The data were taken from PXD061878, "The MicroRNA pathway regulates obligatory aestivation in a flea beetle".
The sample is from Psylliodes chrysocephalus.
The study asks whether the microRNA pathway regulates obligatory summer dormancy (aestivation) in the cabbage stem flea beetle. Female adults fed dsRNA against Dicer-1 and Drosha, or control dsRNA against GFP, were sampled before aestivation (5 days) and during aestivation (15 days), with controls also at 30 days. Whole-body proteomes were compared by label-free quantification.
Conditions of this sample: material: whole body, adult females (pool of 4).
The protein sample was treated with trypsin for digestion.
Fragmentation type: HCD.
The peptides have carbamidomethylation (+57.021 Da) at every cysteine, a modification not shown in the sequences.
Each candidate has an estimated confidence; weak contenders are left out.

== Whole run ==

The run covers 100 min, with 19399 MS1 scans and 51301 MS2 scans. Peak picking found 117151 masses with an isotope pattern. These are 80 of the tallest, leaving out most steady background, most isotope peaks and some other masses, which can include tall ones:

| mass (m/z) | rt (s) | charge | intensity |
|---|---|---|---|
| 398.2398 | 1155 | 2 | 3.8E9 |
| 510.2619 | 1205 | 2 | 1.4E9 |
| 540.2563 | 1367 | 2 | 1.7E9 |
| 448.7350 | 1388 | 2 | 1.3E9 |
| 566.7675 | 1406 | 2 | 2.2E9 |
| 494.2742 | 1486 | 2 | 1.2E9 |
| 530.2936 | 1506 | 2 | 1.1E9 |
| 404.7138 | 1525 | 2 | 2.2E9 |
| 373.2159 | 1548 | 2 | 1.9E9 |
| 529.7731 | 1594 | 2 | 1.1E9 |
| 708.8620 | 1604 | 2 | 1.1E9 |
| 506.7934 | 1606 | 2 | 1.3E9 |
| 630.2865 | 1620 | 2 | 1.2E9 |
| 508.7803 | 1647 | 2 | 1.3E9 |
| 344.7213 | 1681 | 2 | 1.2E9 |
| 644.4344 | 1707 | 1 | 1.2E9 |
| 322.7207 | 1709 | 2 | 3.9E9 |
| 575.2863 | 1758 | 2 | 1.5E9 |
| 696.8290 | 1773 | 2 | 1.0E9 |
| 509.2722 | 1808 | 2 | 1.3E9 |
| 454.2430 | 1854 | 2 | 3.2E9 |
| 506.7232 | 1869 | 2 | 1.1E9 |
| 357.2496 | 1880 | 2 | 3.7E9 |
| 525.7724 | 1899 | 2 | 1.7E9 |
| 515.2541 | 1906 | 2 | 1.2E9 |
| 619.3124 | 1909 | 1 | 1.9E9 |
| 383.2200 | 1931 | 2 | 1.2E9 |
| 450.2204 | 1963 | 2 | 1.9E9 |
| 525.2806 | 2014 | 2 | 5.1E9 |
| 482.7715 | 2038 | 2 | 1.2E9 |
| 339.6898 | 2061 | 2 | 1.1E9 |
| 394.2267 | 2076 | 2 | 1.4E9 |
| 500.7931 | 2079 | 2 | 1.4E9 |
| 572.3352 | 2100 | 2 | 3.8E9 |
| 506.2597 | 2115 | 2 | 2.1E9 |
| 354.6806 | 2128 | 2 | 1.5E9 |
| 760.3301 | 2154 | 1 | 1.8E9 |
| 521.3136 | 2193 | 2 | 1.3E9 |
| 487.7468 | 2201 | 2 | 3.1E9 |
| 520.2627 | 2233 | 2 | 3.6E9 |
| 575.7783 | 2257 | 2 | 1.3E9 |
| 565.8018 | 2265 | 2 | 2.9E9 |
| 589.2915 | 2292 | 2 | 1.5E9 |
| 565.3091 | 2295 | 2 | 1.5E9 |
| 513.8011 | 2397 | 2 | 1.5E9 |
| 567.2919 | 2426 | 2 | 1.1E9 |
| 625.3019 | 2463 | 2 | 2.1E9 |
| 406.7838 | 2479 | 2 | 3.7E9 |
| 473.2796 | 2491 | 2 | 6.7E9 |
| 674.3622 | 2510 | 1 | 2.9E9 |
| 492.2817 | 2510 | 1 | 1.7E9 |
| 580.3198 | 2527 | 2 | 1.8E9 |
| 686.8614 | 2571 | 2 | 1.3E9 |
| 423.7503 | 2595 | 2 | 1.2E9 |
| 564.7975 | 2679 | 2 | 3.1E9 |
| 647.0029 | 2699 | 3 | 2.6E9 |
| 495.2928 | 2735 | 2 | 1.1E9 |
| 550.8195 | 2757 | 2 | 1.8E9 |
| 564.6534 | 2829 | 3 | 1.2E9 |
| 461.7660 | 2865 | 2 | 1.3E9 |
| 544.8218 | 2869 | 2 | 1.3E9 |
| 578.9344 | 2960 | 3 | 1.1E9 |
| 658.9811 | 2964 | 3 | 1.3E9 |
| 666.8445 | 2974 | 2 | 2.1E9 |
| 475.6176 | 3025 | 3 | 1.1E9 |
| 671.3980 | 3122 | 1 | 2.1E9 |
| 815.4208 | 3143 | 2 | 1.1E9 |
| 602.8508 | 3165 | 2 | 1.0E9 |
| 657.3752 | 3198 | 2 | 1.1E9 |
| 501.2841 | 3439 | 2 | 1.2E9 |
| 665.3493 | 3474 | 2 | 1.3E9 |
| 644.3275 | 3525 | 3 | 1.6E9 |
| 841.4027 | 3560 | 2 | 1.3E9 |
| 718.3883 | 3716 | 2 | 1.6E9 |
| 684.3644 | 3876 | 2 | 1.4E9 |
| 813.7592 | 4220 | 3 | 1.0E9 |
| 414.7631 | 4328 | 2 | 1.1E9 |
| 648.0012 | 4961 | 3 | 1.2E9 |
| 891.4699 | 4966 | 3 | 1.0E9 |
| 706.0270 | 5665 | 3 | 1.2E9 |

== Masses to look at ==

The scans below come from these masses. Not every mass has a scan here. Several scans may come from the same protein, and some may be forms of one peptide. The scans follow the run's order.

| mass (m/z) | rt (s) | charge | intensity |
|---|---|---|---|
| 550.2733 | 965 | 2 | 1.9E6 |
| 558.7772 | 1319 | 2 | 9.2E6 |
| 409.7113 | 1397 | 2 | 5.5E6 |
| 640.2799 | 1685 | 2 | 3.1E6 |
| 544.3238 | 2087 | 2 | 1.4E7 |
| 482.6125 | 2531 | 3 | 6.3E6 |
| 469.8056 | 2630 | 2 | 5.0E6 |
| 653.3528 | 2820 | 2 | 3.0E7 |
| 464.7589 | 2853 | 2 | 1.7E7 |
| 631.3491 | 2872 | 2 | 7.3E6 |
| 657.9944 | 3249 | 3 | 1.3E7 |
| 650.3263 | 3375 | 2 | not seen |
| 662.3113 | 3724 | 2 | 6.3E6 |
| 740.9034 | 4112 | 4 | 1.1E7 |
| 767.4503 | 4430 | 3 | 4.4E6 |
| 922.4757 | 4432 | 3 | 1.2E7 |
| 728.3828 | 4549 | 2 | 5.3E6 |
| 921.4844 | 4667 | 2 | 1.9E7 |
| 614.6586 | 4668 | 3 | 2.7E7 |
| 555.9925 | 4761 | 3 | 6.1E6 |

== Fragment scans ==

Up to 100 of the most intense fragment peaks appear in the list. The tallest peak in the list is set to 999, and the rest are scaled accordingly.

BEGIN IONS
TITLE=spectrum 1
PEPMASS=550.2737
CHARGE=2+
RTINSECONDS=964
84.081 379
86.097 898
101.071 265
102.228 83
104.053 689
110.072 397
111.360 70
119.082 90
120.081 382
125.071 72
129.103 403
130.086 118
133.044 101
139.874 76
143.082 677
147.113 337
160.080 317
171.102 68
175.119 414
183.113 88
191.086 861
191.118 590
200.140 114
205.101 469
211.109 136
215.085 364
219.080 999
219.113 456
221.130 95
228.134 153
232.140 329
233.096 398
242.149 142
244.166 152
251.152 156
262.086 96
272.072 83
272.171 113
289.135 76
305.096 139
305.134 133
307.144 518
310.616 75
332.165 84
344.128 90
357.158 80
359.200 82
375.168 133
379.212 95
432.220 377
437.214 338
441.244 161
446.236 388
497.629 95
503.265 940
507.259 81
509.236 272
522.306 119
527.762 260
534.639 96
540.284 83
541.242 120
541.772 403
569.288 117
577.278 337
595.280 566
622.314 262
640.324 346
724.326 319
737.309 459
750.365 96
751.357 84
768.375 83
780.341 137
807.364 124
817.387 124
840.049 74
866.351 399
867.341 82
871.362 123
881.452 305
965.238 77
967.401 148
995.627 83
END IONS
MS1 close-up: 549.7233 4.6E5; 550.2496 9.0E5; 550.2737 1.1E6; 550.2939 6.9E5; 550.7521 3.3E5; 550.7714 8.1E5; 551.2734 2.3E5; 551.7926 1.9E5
Explained peaks: 147.113 is y1, 307.144 is y2, 503.265 is y4, 640.324 is y5, 768.375 is y6, 219.080 is b2, 332.165 is b3, 129.103 is y1-H2O, 130.086 is y1-NH3, 289.135 is y2-H2O, 751.357 is y6-NH3, 191.086 is a2, 357.158 is int(PVC), 379.212 is int(LQH), 84.081 is immonium K-NH3, 86.097 is immonium L/I, 101.071 is immonium Q, 104.053 is immonium M, 110.072 is immonium H, 133.044 is immonium C(cam)
What it could be:
1) SMLQHPVCK (0.99)

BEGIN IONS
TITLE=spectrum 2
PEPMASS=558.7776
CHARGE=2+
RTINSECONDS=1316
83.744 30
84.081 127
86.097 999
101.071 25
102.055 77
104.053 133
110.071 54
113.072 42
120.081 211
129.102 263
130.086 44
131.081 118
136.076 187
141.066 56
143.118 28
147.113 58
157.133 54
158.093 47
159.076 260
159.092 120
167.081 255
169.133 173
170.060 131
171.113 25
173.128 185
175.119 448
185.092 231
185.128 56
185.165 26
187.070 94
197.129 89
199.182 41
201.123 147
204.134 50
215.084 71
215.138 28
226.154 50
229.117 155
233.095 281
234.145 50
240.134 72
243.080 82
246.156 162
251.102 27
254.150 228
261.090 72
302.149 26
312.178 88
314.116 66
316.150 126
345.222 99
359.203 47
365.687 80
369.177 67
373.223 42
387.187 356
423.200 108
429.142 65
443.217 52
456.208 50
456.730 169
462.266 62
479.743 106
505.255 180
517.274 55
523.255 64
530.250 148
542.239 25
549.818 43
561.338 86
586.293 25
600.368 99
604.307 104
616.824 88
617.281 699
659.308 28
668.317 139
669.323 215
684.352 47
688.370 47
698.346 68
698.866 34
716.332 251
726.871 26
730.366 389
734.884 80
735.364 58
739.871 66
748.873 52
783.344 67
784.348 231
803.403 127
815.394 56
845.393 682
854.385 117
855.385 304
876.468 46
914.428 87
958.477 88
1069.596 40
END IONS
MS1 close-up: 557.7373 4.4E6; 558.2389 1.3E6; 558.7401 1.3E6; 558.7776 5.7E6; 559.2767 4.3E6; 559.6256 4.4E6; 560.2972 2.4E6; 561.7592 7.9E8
Explained peaks: 175.119 is y1, 659.308 is y7, 716.332 is y8, 815.394 is y9, 456.730 is y10++, 302.149 is b3, 730.366 is b9, 158.093 is y1-NH3, 120.081 is immonium F
What it could be:
1) FGPVGSAGGPDR (0.65)

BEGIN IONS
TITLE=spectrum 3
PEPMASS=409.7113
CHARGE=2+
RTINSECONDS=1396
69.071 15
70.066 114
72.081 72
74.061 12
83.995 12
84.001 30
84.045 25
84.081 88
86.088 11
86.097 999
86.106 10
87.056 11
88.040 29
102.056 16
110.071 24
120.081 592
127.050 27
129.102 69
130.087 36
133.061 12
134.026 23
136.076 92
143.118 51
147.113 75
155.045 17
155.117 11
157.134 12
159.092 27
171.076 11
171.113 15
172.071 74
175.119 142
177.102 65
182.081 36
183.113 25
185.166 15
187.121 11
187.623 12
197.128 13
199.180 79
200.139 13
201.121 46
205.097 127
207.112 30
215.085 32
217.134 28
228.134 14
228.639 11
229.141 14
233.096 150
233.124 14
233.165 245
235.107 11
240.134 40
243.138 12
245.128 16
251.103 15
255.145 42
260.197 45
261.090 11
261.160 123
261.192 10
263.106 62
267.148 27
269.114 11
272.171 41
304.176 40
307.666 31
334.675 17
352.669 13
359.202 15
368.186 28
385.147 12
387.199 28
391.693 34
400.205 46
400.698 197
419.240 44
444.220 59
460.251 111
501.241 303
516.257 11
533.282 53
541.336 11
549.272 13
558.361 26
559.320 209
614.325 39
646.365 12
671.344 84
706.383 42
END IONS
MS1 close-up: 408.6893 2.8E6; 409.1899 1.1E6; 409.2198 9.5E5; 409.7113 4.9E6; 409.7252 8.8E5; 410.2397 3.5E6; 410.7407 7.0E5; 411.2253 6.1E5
Explained peaks: 175.119 is y1, 387.199 is y3, 444.220 is y4, 501.241 is y5, 614.325 is y6, 307.666 is y6++, 671.344 is y7, 205.097 is b2, 177.102 is a2, 143.118 is int(GI-CO), 171.113 is int(GI), 228.134 is int(GIG), 70.066 is immonium P, 86.097 is immonium L/I, 88.040 is immonium D, 120.081 is immonium F
What it could be:
1) FGIGGPDR (0.85)

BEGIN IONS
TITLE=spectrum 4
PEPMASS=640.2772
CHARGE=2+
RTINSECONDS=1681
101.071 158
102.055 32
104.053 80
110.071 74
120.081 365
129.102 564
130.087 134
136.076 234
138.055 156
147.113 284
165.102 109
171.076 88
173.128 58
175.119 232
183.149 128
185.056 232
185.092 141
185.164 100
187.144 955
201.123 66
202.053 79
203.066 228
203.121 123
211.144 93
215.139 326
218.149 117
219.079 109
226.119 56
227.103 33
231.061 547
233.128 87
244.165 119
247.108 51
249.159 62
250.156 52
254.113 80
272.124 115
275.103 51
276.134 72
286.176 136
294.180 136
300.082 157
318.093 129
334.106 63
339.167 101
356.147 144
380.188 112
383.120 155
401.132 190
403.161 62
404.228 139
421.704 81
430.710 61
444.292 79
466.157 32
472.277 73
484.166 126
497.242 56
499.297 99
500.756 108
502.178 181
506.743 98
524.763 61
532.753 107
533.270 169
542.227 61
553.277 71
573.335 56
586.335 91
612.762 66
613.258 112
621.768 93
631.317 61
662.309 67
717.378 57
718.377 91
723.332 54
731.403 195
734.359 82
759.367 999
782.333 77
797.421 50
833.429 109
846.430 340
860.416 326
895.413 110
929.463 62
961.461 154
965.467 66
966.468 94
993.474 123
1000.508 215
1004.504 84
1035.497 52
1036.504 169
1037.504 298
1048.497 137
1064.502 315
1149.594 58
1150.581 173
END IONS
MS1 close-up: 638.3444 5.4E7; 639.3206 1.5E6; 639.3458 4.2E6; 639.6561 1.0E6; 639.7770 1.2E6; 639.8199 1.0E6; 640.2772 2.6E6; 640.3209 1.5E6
Explained peaks: 147.113 is y1, 218.149 is y2, 404.228 is y3, 533.270 is y4, 662.309 is y5, 759.367 is y6, 380.188 is y6++, 860.416 is y7, 430.710 is y7++, 961.461 is y8, 1048.497 is y9, 231.061 is b2, 318.093 is b3, 129.102 is y1-H2O, 130.087 is y1-NH3, 201.123 is y2-NH3, 421.704 is y7-H2O++, 300.082 is b3-H2O, 401.132 is b4-H2O, 502.178 is b5-H2O, 203.066 is a2, 356.147 is int(PEE), 542.227 is int(PEEW), 613.258 is int(PEEWA), 102.055 is immonium E
What it could be:
1) DDSTTPEEWAK as its M+1 isotope (0.99)

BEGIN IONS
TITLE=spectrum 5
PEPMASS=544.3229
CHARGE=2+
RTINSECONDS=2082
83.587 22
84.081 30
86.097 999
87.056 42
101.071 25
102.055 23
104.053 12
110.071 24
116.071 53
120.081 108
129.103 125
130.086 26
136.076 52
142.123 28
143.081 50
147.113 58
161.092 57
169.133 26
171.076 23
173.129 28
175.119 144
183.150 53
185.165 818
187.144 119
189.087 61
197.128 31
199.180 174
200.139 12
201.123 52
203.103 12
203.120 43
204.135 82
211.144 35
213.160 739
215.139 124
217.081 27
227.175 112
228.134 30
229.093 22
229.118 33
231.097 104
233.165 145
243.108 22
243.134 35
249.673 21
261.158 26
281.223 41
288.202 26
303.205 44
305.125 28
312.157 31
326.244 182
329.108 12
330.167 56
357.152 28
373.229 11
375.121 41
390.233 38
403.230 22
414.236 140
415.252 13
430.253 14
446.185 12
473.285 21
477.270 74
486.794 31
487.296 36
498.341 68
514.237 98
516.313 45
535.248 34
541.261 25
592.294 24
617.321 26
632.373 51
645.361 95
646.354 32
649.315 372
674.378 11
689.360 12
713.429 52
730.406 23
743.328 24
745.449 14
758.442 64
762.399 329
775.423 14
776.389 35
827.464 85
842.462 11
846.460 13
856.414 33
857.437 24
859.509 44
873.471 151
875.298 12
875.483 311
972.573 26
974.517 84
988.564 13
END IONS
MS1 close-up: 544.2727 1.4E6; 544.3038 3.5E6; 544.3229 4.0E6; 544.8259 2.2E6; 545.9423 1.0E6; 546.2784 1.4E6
Explained peaks: 147.113 is y1, 204.135 is y2, 303.205 is y3, 390.233 is y4, 477.270 is y5, 592.294 is y6, 649.315 is y7, 762.399 is y8, 875.483 is y9, 988.564 is y10, 213.160 is b2, 326.244 is b3, 129.103 is y1-H2O, 130.086 is y1-NH3, 185.165 is a2, 199.180 is int(II-CO), 227.175 is int(II), 84.081 is immonium K-NH3, 86.097 is immonium L/I
What it could be:
1) VIILGDSSVGK (0.99)

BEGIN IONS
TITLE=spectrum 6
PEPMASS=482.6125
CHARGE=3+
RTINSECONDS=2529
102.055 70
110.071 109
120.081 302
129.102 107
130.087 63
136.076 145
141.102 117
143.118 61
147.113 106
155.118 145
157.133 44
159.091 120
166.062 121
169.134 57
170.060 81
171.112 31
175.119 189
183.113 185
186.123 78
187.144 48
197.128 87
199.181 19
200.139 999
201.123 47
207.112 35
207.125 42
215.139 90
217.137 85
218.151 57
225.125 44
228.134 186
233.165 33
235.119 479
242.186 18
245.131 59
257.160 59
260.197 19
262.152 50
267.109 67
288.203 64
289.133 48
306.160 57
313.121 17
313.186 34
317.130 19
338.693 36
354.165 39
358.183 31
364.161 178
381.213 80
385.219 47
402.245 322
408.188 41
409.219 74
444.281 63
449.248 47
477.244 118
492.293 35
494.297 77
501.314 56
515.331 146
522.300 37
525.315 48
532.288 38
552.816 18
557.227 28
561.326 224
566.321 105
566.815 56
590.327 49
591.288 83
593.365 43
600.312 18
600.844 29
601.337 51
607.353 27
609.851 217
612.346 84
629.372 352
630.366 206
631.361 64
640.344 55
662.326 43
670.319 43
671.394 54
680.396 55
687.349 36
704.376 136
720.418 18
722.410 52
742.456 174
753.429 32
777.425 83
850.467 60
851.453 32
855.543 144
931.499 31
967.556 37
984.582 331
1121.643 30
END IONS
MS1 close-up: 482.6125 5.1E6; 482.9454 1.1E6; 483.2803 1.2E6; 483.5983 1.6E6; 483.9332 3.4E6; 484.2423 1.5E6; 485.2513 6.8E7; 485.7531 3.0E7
Explained peaks: 175.119 is y1, 288.203 is y2, 402.245 is y3, 515.331 is y4, 629.372 is y5, 742.456 is y6, 855.543 is y7, 984.582 is y8, 1121.643 is y9, 561.326 is y9++, 609.851 is y10++, 228.134 is b2, 591.288 is b5, 704.376 is b6, 931.499 is b8, 385.219 is y3-NH3, 612.346 is y5-NH3, 967.556 is y8-NH3, 552.816 is y9-NH3++, 600.844 is y10-H2O++, 601.337 is y10-NH3++, 687.349 is b6-NH3, 200.139 is a2, 207.125 is int(PH-CO), 235.119 is int(PH), 267.109 is int(HE), 364.161 is int(PHE), 477.244 is int(IPHE), 590.327 is int(PHEII), 102.055 is immonium E, 110.071 is immonium H
What it could be:
1) NIPHEIININLR (0.99)

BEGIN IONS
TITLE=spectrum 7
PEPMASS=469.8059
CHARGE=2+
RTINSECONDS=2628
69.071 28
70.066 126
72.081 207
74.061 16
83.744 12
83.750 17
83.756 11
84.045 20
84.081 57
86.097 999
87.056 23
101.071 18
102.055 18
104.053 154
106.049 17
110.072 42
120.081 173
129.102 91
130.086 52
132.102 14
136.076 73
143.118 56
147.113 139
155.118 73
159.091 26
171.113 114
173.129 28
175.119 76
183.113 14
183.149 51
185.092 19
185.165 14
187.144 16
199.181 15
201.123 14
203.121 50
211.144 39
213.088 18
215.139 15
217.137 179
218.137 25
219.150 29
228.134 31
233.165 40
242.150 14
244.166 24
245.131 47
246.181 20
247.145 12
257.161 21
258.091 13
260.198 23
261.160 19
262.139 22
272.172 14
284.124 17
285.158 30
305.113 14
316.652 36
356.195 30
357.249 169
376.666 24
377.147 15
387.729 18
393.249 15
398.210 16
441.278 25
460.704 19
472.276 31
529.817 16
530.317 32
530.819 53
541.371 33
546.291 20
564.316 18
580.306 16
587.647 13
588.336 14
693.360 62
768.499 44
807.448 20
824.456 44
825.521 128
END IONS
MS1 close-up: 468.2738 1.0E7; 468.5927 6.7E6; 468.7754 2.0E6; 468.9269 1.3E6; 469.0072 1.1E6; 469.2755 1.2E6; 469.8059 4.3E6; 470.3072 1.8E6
Explained peaks: 147.113 is y1, 260.198 is y2, 357.249 is y3, 541.371 is y5, 768.499 is y8, 825.521 is y9, 171.113 is b2, 228.134 is b3, 285.158 is b4, 129.102 is y1-H2O, 130.086 is y1-NH3, 143.118 is a2, 257.161 is a4, 183.149 is int(LP-CO), 211.144 is int(LP), 242.150 is int(GLA), 70.066 is immonium P, 84.081 is immonium K-NH3, 86.097 is immonium L/I
What it could be:
1) IGGGLALPIK (0.99)

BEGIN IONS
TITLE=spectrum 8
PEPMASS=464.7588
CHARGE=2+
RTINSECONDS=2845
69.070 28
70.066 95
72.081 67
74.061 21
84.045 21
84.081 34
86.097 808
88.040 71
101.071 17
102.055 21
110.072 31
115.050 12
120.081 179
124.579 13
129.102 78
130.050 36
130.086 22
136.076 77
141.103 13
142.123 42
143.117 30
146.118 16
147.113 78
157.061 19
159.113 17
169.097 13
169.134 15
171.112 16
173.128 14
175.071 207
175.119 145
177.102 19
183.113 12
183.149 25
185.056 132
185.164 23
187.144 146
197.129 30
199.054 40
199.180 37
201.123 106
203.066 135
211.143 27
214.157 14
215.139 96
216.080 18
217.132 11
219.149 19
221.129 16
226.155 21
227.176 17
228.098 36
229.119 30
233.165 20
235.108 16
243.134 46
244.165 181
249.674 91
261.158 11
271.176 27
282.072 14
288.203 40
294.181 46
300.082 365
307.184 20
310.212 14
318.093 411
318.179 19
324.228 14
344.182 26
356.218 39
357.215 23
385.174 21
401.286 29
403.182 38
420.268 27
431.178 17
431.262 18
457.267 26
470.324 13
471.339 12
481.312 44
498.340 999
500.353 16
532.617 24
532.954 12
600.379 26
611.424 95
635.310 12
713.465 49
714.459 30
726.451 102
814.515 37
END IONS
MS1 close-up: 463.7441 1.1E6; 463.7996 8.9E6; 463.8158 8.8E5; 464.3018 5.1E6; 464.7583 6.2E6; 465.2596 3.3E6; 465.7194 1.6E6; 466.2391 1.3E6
Explained peaks: 175.119 is y1, 288.203 is y2, 401.286 is y3, 498.340 is y4, 249.674 is y4++, 611.424 is y5, 726.451 is y6, 203.066 is b2, 318.093 is b3, 431.178 is b4, 271.176 is y2-NH3, 481.312 is y4-NH3, 185.056 is b2-H2O, 300.082 is b3-H2O, 88.040 is a1, 175.071 is a2, 403.182 is a4, 183.149 is int(IP-CO), 199.180 is int(LL-CO), 201.123 is int(DI-CO), 211.143 is int(IP), 227.176 is int(LL), 229.119 is int(DI), 324.228 is int(IPL), 70.066 is immonium P, 86.097 is immonium L/I
What it could be:
1) DSDIPLLR (0.99)

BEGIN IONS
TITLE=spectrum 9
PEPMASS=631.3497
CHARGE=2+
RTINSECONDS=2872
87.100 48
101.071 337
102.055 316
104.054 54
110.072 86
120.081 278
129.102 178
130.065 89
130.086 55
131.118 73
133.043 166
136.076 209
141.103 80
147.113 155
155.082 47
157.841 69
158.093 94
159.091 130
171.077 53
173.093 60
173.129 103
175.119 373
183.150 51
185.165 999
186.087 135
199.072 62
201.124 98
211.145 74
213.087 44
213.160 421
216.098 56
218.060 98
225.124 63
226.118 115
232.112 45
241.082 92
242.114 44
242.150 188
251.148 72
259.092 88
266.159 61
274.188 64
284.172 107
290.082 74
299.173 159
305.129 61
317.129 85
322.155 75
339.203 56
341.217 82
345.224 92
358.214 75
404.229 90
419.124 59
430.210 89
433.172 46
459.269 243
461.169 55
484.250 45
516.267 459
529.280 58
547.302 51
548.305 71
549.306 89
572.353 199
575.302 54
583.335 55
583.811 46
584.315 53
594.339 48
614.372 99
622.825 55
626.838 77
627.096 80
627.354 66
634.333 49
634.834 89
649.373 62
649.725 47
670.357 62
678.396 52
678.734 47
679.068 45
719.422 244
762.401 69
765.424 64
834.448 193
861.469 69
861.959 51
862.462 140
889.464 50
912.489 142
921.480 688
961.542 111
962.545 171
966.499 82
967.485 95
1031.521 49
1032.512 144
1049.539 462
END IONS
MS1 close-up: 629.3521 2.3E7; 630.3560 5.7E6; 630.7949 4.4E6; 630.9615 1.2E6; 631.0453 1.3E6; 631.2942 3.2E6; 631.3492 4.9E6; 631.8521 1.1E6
Explained peaks: 175.119 is y1, 274.188 is y2, 345.224 is y3, 459.269 is y4, 572.353 is y5, 719.422 is y6, 834.448 is y7, 921.480 is y8, 1049.539 is y9, 213.160 is b2, 341.217 is b3, 158.093 is y1-NH3, 1031.521 is y9-H2O, 1032.512 is y9-NH3, 516.267 is y9-H2O++, 185.165 is a2, 186.087 is int(NA), 216.098 is int(QS), 242.150 is int(LQ), 299.173 is int(LNA), 101.071 is immonium Q, 120.081 is immonium F
What it could be:
1) VLQSDFLNAVR (0.99)

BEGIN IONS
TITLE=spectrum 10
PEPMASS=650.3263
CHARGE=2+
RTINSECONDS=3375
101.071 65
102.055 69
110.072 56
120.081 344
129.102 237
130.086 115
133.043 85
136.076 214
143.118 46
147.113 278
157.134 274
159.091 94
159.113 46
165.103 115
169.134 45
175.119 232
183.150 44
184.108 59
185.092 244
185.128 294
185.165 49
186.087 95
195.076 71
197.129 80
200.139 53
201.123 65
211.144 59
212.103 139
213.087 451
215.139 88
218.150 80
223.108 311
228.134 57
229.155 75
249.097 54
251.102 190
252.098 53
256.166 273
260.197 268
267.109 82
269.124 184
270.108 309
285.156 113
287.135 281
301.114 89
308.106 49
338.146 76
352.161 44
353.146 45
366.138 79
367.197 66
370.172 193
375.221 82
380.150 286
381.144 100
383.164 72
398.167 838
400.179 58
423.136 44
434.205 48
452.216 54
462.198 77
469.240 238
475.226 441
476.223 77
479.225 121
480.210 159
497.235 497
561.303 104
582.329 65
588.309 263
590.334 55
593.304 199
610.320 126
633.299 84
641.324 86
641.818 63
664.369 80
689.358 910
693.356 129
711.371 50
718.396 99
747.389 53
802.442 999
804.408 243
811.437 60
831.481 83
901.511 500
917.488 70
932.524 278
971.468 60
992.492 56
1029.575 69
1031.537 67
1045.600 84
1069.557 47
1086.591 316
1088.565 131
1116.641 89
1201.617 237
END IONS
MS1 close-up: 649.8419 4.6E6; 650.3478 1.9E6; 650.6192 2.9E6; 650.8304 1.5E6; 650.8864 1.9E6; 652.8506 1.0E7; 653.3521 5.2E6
Explained peaks: 147.113 is y1, 260.197 is y2, 375.221 is y3, 561.303 is y4, 747.389 is y5, 804.408 is y6, 917.488 is y7, 1031.537 is y8, 1088.565 is y9, 593.304 is y10++, 212.103 is b2, 269.124 is b3, 383.164 is b4, 129.102 is y1-H2O, 130.086 is y1-NH3, 195.076 is b2-NH3, 252.098 is b3-NH3, 366.138 is b4-NH3, 479.225 is b5-NH3, 184.108 is a2, 641.324 is p-H2O++, 641.818 is p-NH3++, 159.091 is immonium W
What it could be:
1) NPGNLGWWDIK (0.99)

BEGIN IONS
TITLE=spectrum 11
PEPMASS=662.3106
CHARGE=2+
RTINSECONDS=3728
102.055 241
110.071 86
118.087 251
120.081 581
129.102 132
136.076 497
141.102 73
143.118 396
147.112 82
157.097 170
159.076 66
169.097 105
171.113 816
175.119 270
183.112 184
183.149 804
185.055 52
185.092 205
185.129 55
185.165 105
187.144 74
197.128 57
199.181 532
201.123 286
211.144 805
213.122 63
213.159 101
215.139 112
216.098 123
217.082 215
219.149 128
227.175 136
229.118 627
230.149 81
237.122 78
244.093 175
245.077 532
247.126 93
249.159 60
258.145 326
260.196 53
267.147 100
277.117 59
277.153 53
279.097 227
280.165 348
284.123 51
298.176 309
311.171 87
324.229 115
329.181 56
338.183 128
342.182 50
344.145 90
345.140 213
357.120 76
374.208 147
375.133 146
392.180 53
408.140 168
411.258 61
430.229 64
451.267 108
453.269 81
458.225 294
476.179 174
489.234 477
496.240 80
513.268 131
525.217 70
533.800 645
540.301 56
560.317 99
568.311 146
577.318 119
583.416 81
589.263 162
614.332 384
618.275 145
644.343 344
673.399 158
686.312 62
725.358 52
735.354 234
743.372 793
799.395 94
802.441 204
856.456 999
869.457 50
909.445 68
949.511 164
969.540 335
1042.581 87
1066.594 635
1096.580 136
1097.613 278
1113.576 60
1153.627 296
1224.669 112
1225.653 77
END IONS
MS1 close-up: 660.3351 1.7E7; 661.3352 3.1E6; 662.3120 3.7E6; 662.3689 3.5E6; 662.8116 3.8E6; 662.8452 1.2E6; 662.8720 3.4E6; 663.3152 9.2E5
Explained peaks: 118.087 is y1, 247.126 is y2, 525.217 is y4, 735.354 is y6, 215.139 is b2, 329.181 is b3, 458.225 is b4, 589.263 is b5, 686.312 is b6, 799.395 is b7, 229.118 is y2-H2O, 344.145 is y3-H2O, 197.128 is b2-H2O, 311.171 is b3-H2O, 187.144 is a2, 430.229 is a4, 102.055 is immonium E, 136.076 is immonium Y
What it could be:
1) ITNEMPLYDEV (0.90)
Probable co-eluting peptide: VASPLIEYLYR/2 at m/z 662.37, with 171.113 is b2, 175.119 is y1, 258.145 is b3, 338.183 is y2, 451.267 is y3, 614.332 is y4, 743.372 is y5, 856.456 is y6, 969.540 is y7, 1066.594 is y8, 1153.627 is y9

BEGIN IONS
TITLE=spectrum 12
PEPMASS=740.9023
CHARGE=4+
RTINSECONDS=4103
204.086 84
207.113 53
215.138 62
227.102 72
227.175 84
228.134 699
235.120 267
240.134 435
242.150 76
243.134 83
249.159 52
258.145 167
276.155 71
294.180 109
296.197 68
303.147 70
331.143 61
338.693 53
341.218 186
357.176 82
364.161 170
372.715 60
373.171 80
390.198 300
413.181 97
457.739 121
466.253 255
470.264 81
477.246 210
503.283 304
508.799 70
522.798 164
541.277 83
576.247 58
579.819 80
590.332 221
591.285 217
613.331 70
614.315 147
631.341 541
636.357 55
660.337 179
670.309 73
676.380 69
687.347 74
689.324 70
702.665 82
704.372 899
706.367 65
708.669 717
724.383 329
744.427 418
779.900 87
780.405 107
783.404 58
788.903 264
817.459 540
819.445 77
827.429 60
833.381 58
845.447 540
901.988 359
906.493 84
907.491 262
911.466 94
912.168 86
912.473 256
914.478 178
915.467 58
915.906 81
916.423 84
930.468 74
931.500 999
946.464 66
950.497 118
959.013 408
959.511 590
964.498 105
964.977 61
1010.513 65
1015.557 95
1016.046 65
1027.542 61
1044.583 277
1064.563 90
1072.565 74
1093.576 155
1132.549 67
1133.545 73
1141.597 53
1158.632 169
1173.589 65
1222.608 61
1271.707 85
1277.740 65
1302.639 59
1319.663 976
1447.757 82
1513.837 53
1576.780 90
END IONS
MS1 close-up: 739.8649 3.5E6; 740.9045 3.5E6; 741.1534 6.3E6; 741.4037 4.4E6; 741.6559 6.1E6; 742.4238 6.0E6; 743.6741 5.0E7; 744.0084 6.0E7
Explained peaks: 276.155 is y2, 390.198 is y3, 503.283 is y4, 631.341 is y5, 744.427 is y6, 372.715 is y6++, 907.491 is y7, 1093.576 is y8, 1222.608 is y9, 1319.663 is y10, 660.337 is y10++, 1447.757 is y11, 724.383 is y11++, 1576.780 is y12, 788.903 is y12++, 845.447 is y13++, 901.988 is y14++, 959.013 is y15++, 1015.557 is y16++, 1072.565 is y17++, 228.134 is b2, 591.285 is b5, 704.372 is b6, 817.459 is b7, 931.500 is b8, 466.253 is b8++, 1044.583 is b9, 522.798 is b9++, 1158.632 is b10, 579.819 is b10++, 1271.707 is b11, 636.357 is b11++, 1513.837 is b13, 258.145 is y2-H2O, 373.171 is y3-NH3, 613.331 is y5-H2O, 614.315 is y5-NH3, 1302.639 is y10-NH3, 779.900 is y12-H2O++, 950.497 is y15-NH3++, 687.347 is b6-NH3, 914.478 is b8-NH3, 457.739 is b8-NH3++, 1141.597 is b10-NH3, 676.380 is a6, 215.138 is int(EI-CO), 227.102 is int(PE), 227.175 is int(II), 235.120 is int(PH), 242.150 is int(IQ), 243.134 is int(EI), 341.218 is int(IIN), 357.176 is int(INE), 364.161 is int(PHE), 413.181 is int(PEW), 470.264 is int(EIIN), 477.246 is int(IPHE), 541.277 is int(KPEW), 576.247 is int(PEWY), 590.332 is int(PHEII), 780.405 is y12-H2O++ iso1, 959.511 is y15++ iso1
What it could be:
1) NIPHEIININLIEKPEWYIQINEK (0.99)

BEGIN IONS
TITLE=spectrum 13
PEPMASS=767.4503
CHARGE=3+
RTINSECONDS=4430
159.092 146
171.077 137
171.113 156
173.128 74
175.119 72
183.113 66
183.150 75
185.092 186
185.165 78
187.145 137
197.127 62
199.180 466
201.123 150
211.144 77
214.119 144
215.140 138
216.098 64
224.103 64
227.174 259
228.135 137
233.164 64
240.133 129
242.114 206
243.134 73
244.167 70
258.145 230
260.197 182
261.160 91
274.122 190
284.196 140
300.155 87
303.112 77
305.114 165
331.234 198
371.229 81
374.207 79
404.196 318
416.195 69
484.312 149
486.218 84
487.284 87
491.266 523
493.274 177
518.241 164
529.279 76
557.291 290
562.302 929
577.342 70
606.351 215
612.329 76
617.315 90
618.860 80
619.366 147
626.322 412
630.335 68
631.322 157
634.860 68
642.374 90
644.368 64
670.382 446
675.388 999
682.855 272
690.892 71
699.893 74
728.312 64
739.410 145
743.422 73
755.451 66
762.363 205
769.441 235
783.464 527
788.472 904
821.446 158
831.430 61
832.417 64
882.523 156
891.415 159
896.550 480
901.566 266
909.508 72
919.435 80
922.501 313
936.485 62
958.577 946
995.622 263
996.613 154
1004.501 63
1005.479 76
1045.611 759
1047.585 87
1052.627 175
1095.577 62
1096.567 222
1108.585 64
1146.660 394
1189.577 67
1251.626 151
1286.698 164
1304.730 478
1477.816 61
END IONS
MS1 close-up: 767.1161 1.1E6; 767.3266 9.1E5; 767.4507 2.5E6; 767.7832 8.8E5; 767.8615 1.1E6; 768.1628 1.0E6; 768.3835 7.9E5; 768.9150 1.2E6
Explained peaks: 260.197 is y2, 331.234 is y3, 491.266 is y4, 562.302 is y5, 675.388 is y6, 788.472 is y7, 901.566 is y8, 958.577 is y9, 1045.611 is y10, 1146.660 is y11, 1304.730 is y13, 227.174 is b2, 484.312 is b4, 670.382 is b6, 783.464 is b7, 896.550 is b8, 995.622 is b9, 1052.627 is b10, 577.342 is b11++, 699.893 is b14++, 1286.698 is y13-H2O, 618.860 is b12-H2O++, 619.366 is b12-NH3++, 690.892 is b14-H2O++, 199.180 is a2, 171.113 is int(GL), 240.133 is int(KE-H2O), 258.145 is int(KE), 284.196 is int(GLL), 300.155 is int(EGL), 303.112 is int(ACA), 371.229 is int(IKE), 416.195 is int(LACA)
What it could be:
1) LIKEEGLLVGTTSGLLLACALK as its M+1 isotope (0.99)

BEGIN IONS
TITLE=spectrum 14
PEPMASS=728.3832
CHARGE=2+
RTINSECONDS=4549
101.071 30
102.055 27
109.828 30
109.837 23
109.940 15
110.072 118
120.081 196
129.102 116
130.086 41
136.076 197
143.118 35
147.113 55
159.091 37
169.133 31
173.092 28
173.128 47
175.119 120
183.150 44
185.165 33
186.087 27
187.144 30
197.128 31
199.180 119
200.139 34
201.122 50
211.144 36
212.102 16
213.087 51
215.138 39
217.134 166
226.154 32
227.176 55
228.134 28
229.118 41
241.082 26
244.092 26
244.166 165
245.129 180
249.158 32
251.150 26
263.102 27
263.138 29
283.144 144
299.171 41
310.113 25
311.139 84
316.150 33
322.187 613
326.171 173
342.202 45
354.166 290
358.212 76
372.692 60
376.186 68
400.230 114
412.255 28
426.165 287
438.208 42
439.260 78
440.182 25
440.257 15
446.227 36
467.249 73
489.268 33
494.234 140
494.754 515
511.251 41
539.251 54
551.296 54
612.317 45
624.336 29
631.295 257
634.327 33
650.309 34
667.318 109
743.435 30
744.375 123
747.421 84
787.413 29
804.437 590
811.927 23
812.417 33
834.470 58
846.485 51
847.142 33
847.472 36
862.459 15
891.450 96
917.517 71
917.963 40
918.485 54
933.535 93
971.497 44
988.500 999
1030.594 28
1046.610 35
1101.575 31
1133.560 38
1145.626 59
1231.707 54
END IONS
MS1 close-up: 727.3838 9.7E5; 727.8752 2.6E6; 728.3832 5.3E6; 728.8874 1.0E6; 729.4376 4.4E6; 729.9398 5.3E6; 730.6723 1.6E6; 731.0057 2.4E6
Explained peaks: 175.119 is y1, 489.268 is y4, 804.437 is y7, 917.517 is y8, 1030.594 is y9, 1145.626 is y10, 311.139 is b2, 426.165 is b3, 539.251 is b4, 787.413 is y7-NH3, 634.327 is b5-H2O, 283.144 is a2, 511.251 is a4, 342.202 is int(DLL), 358.212 is int(LPF), 376.186 is int(FDL), 120.081 is immonium F, 136.076 is immonium Y
What it could be:
1) YFDLLPFATNVR (0.98)

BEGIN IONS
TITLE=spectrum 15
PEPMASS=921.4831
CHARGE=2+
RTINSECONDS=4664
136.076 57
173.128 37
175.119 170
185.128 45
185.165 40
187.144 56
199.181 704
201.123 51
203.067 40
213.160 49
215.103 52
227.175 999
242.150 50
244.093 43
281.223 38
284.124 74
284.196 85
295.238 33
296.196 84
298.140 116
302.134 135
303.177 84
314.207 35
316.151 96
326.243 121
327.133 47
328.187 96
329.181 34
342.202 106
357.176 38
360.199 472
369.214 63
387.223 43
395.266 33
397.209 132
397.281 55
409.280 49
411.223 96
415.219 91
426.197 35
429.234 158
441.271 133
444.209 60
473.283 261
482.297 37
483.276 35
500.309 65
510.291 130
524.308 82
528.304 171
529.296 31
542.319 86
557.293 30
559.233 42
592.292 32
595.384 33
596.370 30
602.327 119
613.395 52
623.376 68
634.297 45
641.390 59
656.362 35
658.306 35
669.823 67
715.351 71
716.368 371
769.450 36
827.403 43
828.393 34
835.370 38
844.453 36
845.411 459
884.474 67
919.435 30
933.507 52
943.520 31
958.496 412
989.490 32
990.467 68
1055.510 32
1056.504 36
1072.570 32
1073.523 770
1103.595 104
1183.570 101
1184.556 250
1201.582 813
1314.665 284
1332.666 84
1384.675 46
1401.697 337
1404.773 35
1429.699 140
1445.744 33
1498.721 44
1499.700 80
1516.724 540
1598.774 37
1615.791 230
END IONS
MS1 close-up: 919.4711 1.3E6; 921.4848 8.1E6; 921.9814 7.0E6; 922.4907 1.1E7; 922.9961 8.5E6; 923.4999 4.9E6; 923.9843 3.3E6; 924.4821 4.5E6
Explained peaks: 175.119 is y1, 303.177 is y2, 360.199 is y3, 473.283 is y4, 602.327 is y5, 716.368 is y6, 845.411 is y7, 958.496 is y8, 1073.523 is y9, 1201.582 is y10, 1314.665 is y11, 1401.697 is y12, 1516.724 is y13, 1615.791 is y14, 227.175 is b2, 326.243 is b3, 441.271 is b4, 528.304 is b5, 641.390 is b6, 769.450 is b7, 884.474 is b8, 827.403 is y7-H2O, 1055.510 is y9-H2O, 1056.504 is y9-NH3, 1183.570 is y10-H2O, 1184.556 is y10-NH3, 592.292 is y10-H2O++, 1384.675 is y12-NH3, 1498.721 is y13-H2O, 1499.700 is y13-NH3, 1598.774 is y14-NH3, 510.291 is b5-H2O, 623.376 is b6-H2O, 199.181 is a2, 500.309 is a5, 613.395 is a6, 173.128 is int(SL-CO), 185.165 is int(LV-CO), 201.123 is int(SL), 203.067 is int(DS), 213.160 is int(LV), 215.103 is int(VD), 242.150 is int(LQ), 244.093 is int(QD), 284.124 is int(VDS-H2O), 298.140 is int(DSL-H2O), 302.134 is int(VDS), 316.151 is int(DSL), 328.187 is int(LVD), 329.181 is int(SLQ), 357.176 is int(LQD), 415.219 is int(LVDS), 444.209 is int(DSLQ)
What it could be:
1) LLVDSLQDLENELGQR (0.99)

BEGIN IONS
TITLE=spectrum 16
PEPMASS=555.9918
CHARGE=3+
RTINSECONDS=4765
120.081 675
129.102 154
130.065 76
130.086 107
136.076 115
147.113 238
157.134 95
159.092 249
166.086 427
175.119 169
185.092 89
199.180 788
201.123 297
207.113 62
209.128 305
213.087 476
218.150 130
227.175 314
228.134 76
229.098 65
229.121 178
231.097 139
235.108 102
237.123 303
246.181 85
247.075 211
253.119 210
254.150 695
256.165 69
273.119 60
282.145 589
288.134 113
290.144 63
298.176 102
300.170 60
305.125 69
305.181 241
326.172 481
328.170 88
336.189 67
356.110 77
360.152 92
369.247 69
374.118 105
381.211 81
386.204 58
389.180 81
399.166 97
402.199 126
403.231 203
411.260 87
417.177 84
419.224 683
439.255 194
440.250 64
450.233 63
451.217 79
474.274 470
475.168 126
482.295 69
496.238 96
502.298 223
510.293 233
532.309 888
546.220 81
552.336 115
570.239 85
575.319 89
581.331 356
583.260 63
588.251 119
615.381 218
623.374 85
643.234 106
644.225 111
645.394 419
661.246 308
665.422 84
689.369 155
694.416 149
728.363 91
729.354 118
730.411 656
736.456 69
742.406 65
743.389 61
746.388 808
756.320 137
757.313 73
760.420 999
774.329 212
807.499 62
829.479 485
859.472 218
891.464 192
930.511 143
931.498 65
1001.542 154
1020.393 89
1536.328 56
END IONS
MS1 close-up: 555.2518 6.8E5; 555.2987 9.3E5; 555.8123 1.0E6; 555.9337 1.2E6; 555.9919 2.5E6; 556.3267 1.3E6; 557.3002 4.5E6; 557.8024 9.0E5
Explained peaks: 147.113 is y1, 246.181 is y2, 474.274 is y4, 575.319 is y5, 689.369 is y6, 746.388 is y7, 859.472 is y8, 930.511 is y9, 1001.542 is y10, 227.175 is b2, 439.255 is b4, 552.336 is b5, 665.422 is b6, 736.456 is b7, 807.499 is b8, 129.102 is y1-H2O, 130.086 is y1-NH3, 729.354 is y7-NH3, 199.180 is a2, 411.260 is a4, 256.165 is int(LAA), 273.119 is int(GNT), 326.172 is int(LPD), 328.170 is int(PMV), 369.247 is int(ILAA), 386.204 is int(IGNT), 510.293 is int(PDILA), 581.331 is int(PDILAA)
What it could be:
1) ILPDILAAIGNTPMVK (0.99)

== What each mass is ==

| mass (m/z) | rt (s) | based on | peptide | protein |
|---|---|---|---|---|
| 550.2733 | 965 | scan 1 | SMLQHPVCK | Uncharacterized protein (A0A9P0CQY9) |
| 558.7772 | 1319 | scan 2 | FGPVGSAGGPDR (uncertain) | U1-type domain-containing protein (A0A9P0G8Z1), if the peptide is right |
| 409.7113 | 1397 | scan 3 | FGIGGPDR | U1-type domain-containing protein (A0A9P0G8Z1) |
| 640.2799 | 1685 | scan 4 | DDSTTPEEWAK as its M+1 isotope | Uncharacterized protein (A0A9P0CQY9) |
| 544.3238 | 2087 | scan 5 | VIILGDSSVGK | Uncharacterized protein (A0A9P0CX21) |
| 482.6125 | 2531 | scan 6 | NIPHEIININLR | a variant or close relative of Uncharacterized protein (A0A9P0CQY9) |
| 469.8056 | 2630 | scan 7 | IGGGLALPIK | U1-type domain-containing protein (A0A9P0G8Z1) |
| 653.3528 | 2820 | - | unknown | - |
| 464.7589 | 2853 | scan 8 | DSDIPLLR | Uncharacterized protein (A0A9P0CQY9) |
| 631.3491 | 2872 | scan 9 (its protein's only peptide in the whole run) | VLQSDFLNAVR | Protein lin-7 homolog (A0A9P0CUG9) (rests on one peptide) |
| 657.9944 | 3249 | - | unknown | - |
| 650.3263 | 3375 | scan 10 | NPGNLGWWDIK | cystathionine beta-synthase (A0A9P0CUV8) |
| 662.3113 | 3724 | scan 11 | ITNEMPLYDEV | Uncharacterized protein (A0A9P0CQY9) |
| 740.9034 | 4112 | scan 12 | NIPHEIININLIEKPEWYIQINEK | Uncharacterized protein (A0A9P0CQY9) |
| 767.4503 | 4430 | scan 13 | LIKEEGLLVGTTSGLLLACALK as its M+1 isotope | cystathionine beta-synthase (A0A9P0CUV8) |
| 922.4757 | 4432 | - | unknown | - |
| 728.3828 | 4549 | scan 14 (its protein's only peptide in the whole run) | YFDLLPFATNVR | Piezo-type mechanosensitive ion channel component (A0A9P0CGJ7) (rests on one peptide) |
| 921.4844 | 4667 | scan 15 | LLVDSLQDLENELGQR | Uncharacterized protein (A0A9P0CQY9) |
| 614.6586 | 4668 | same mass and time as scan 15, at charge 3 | LLVDSLQDLENELGQR | Uncharacterized protein (A0A9P0CQY9) |
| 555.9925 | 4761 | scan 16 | ILPDILAAIGNTPMVK | cystathionine beta-synthase (A0A9P0CUV8) |

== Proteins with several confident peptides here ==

- Scans 1, 4, 6, 8, 11, 12 and 15: 7 peptides of Uncharacterized protein (PSYICH_LOCUS5086, A0A9P0CQY9) or of its close relatives.
- Scans 3 and 7: 2 peptides of U1-type domain-containing protein (PSYICH_LOCUS7393, A0A9P0G8Z1). These scans cover residues 621-630 and 1482-1489 of its 1768 residues. Scan 2 may belong here too.
- Scans 10, 13 and 16: 3 peptides of cystathionine beta-synthase (PSYICH_LOCUS7836, A0A9P0CUV8). These scans cover residues 49-64, 312-333 and 377-387 of its 515 residues.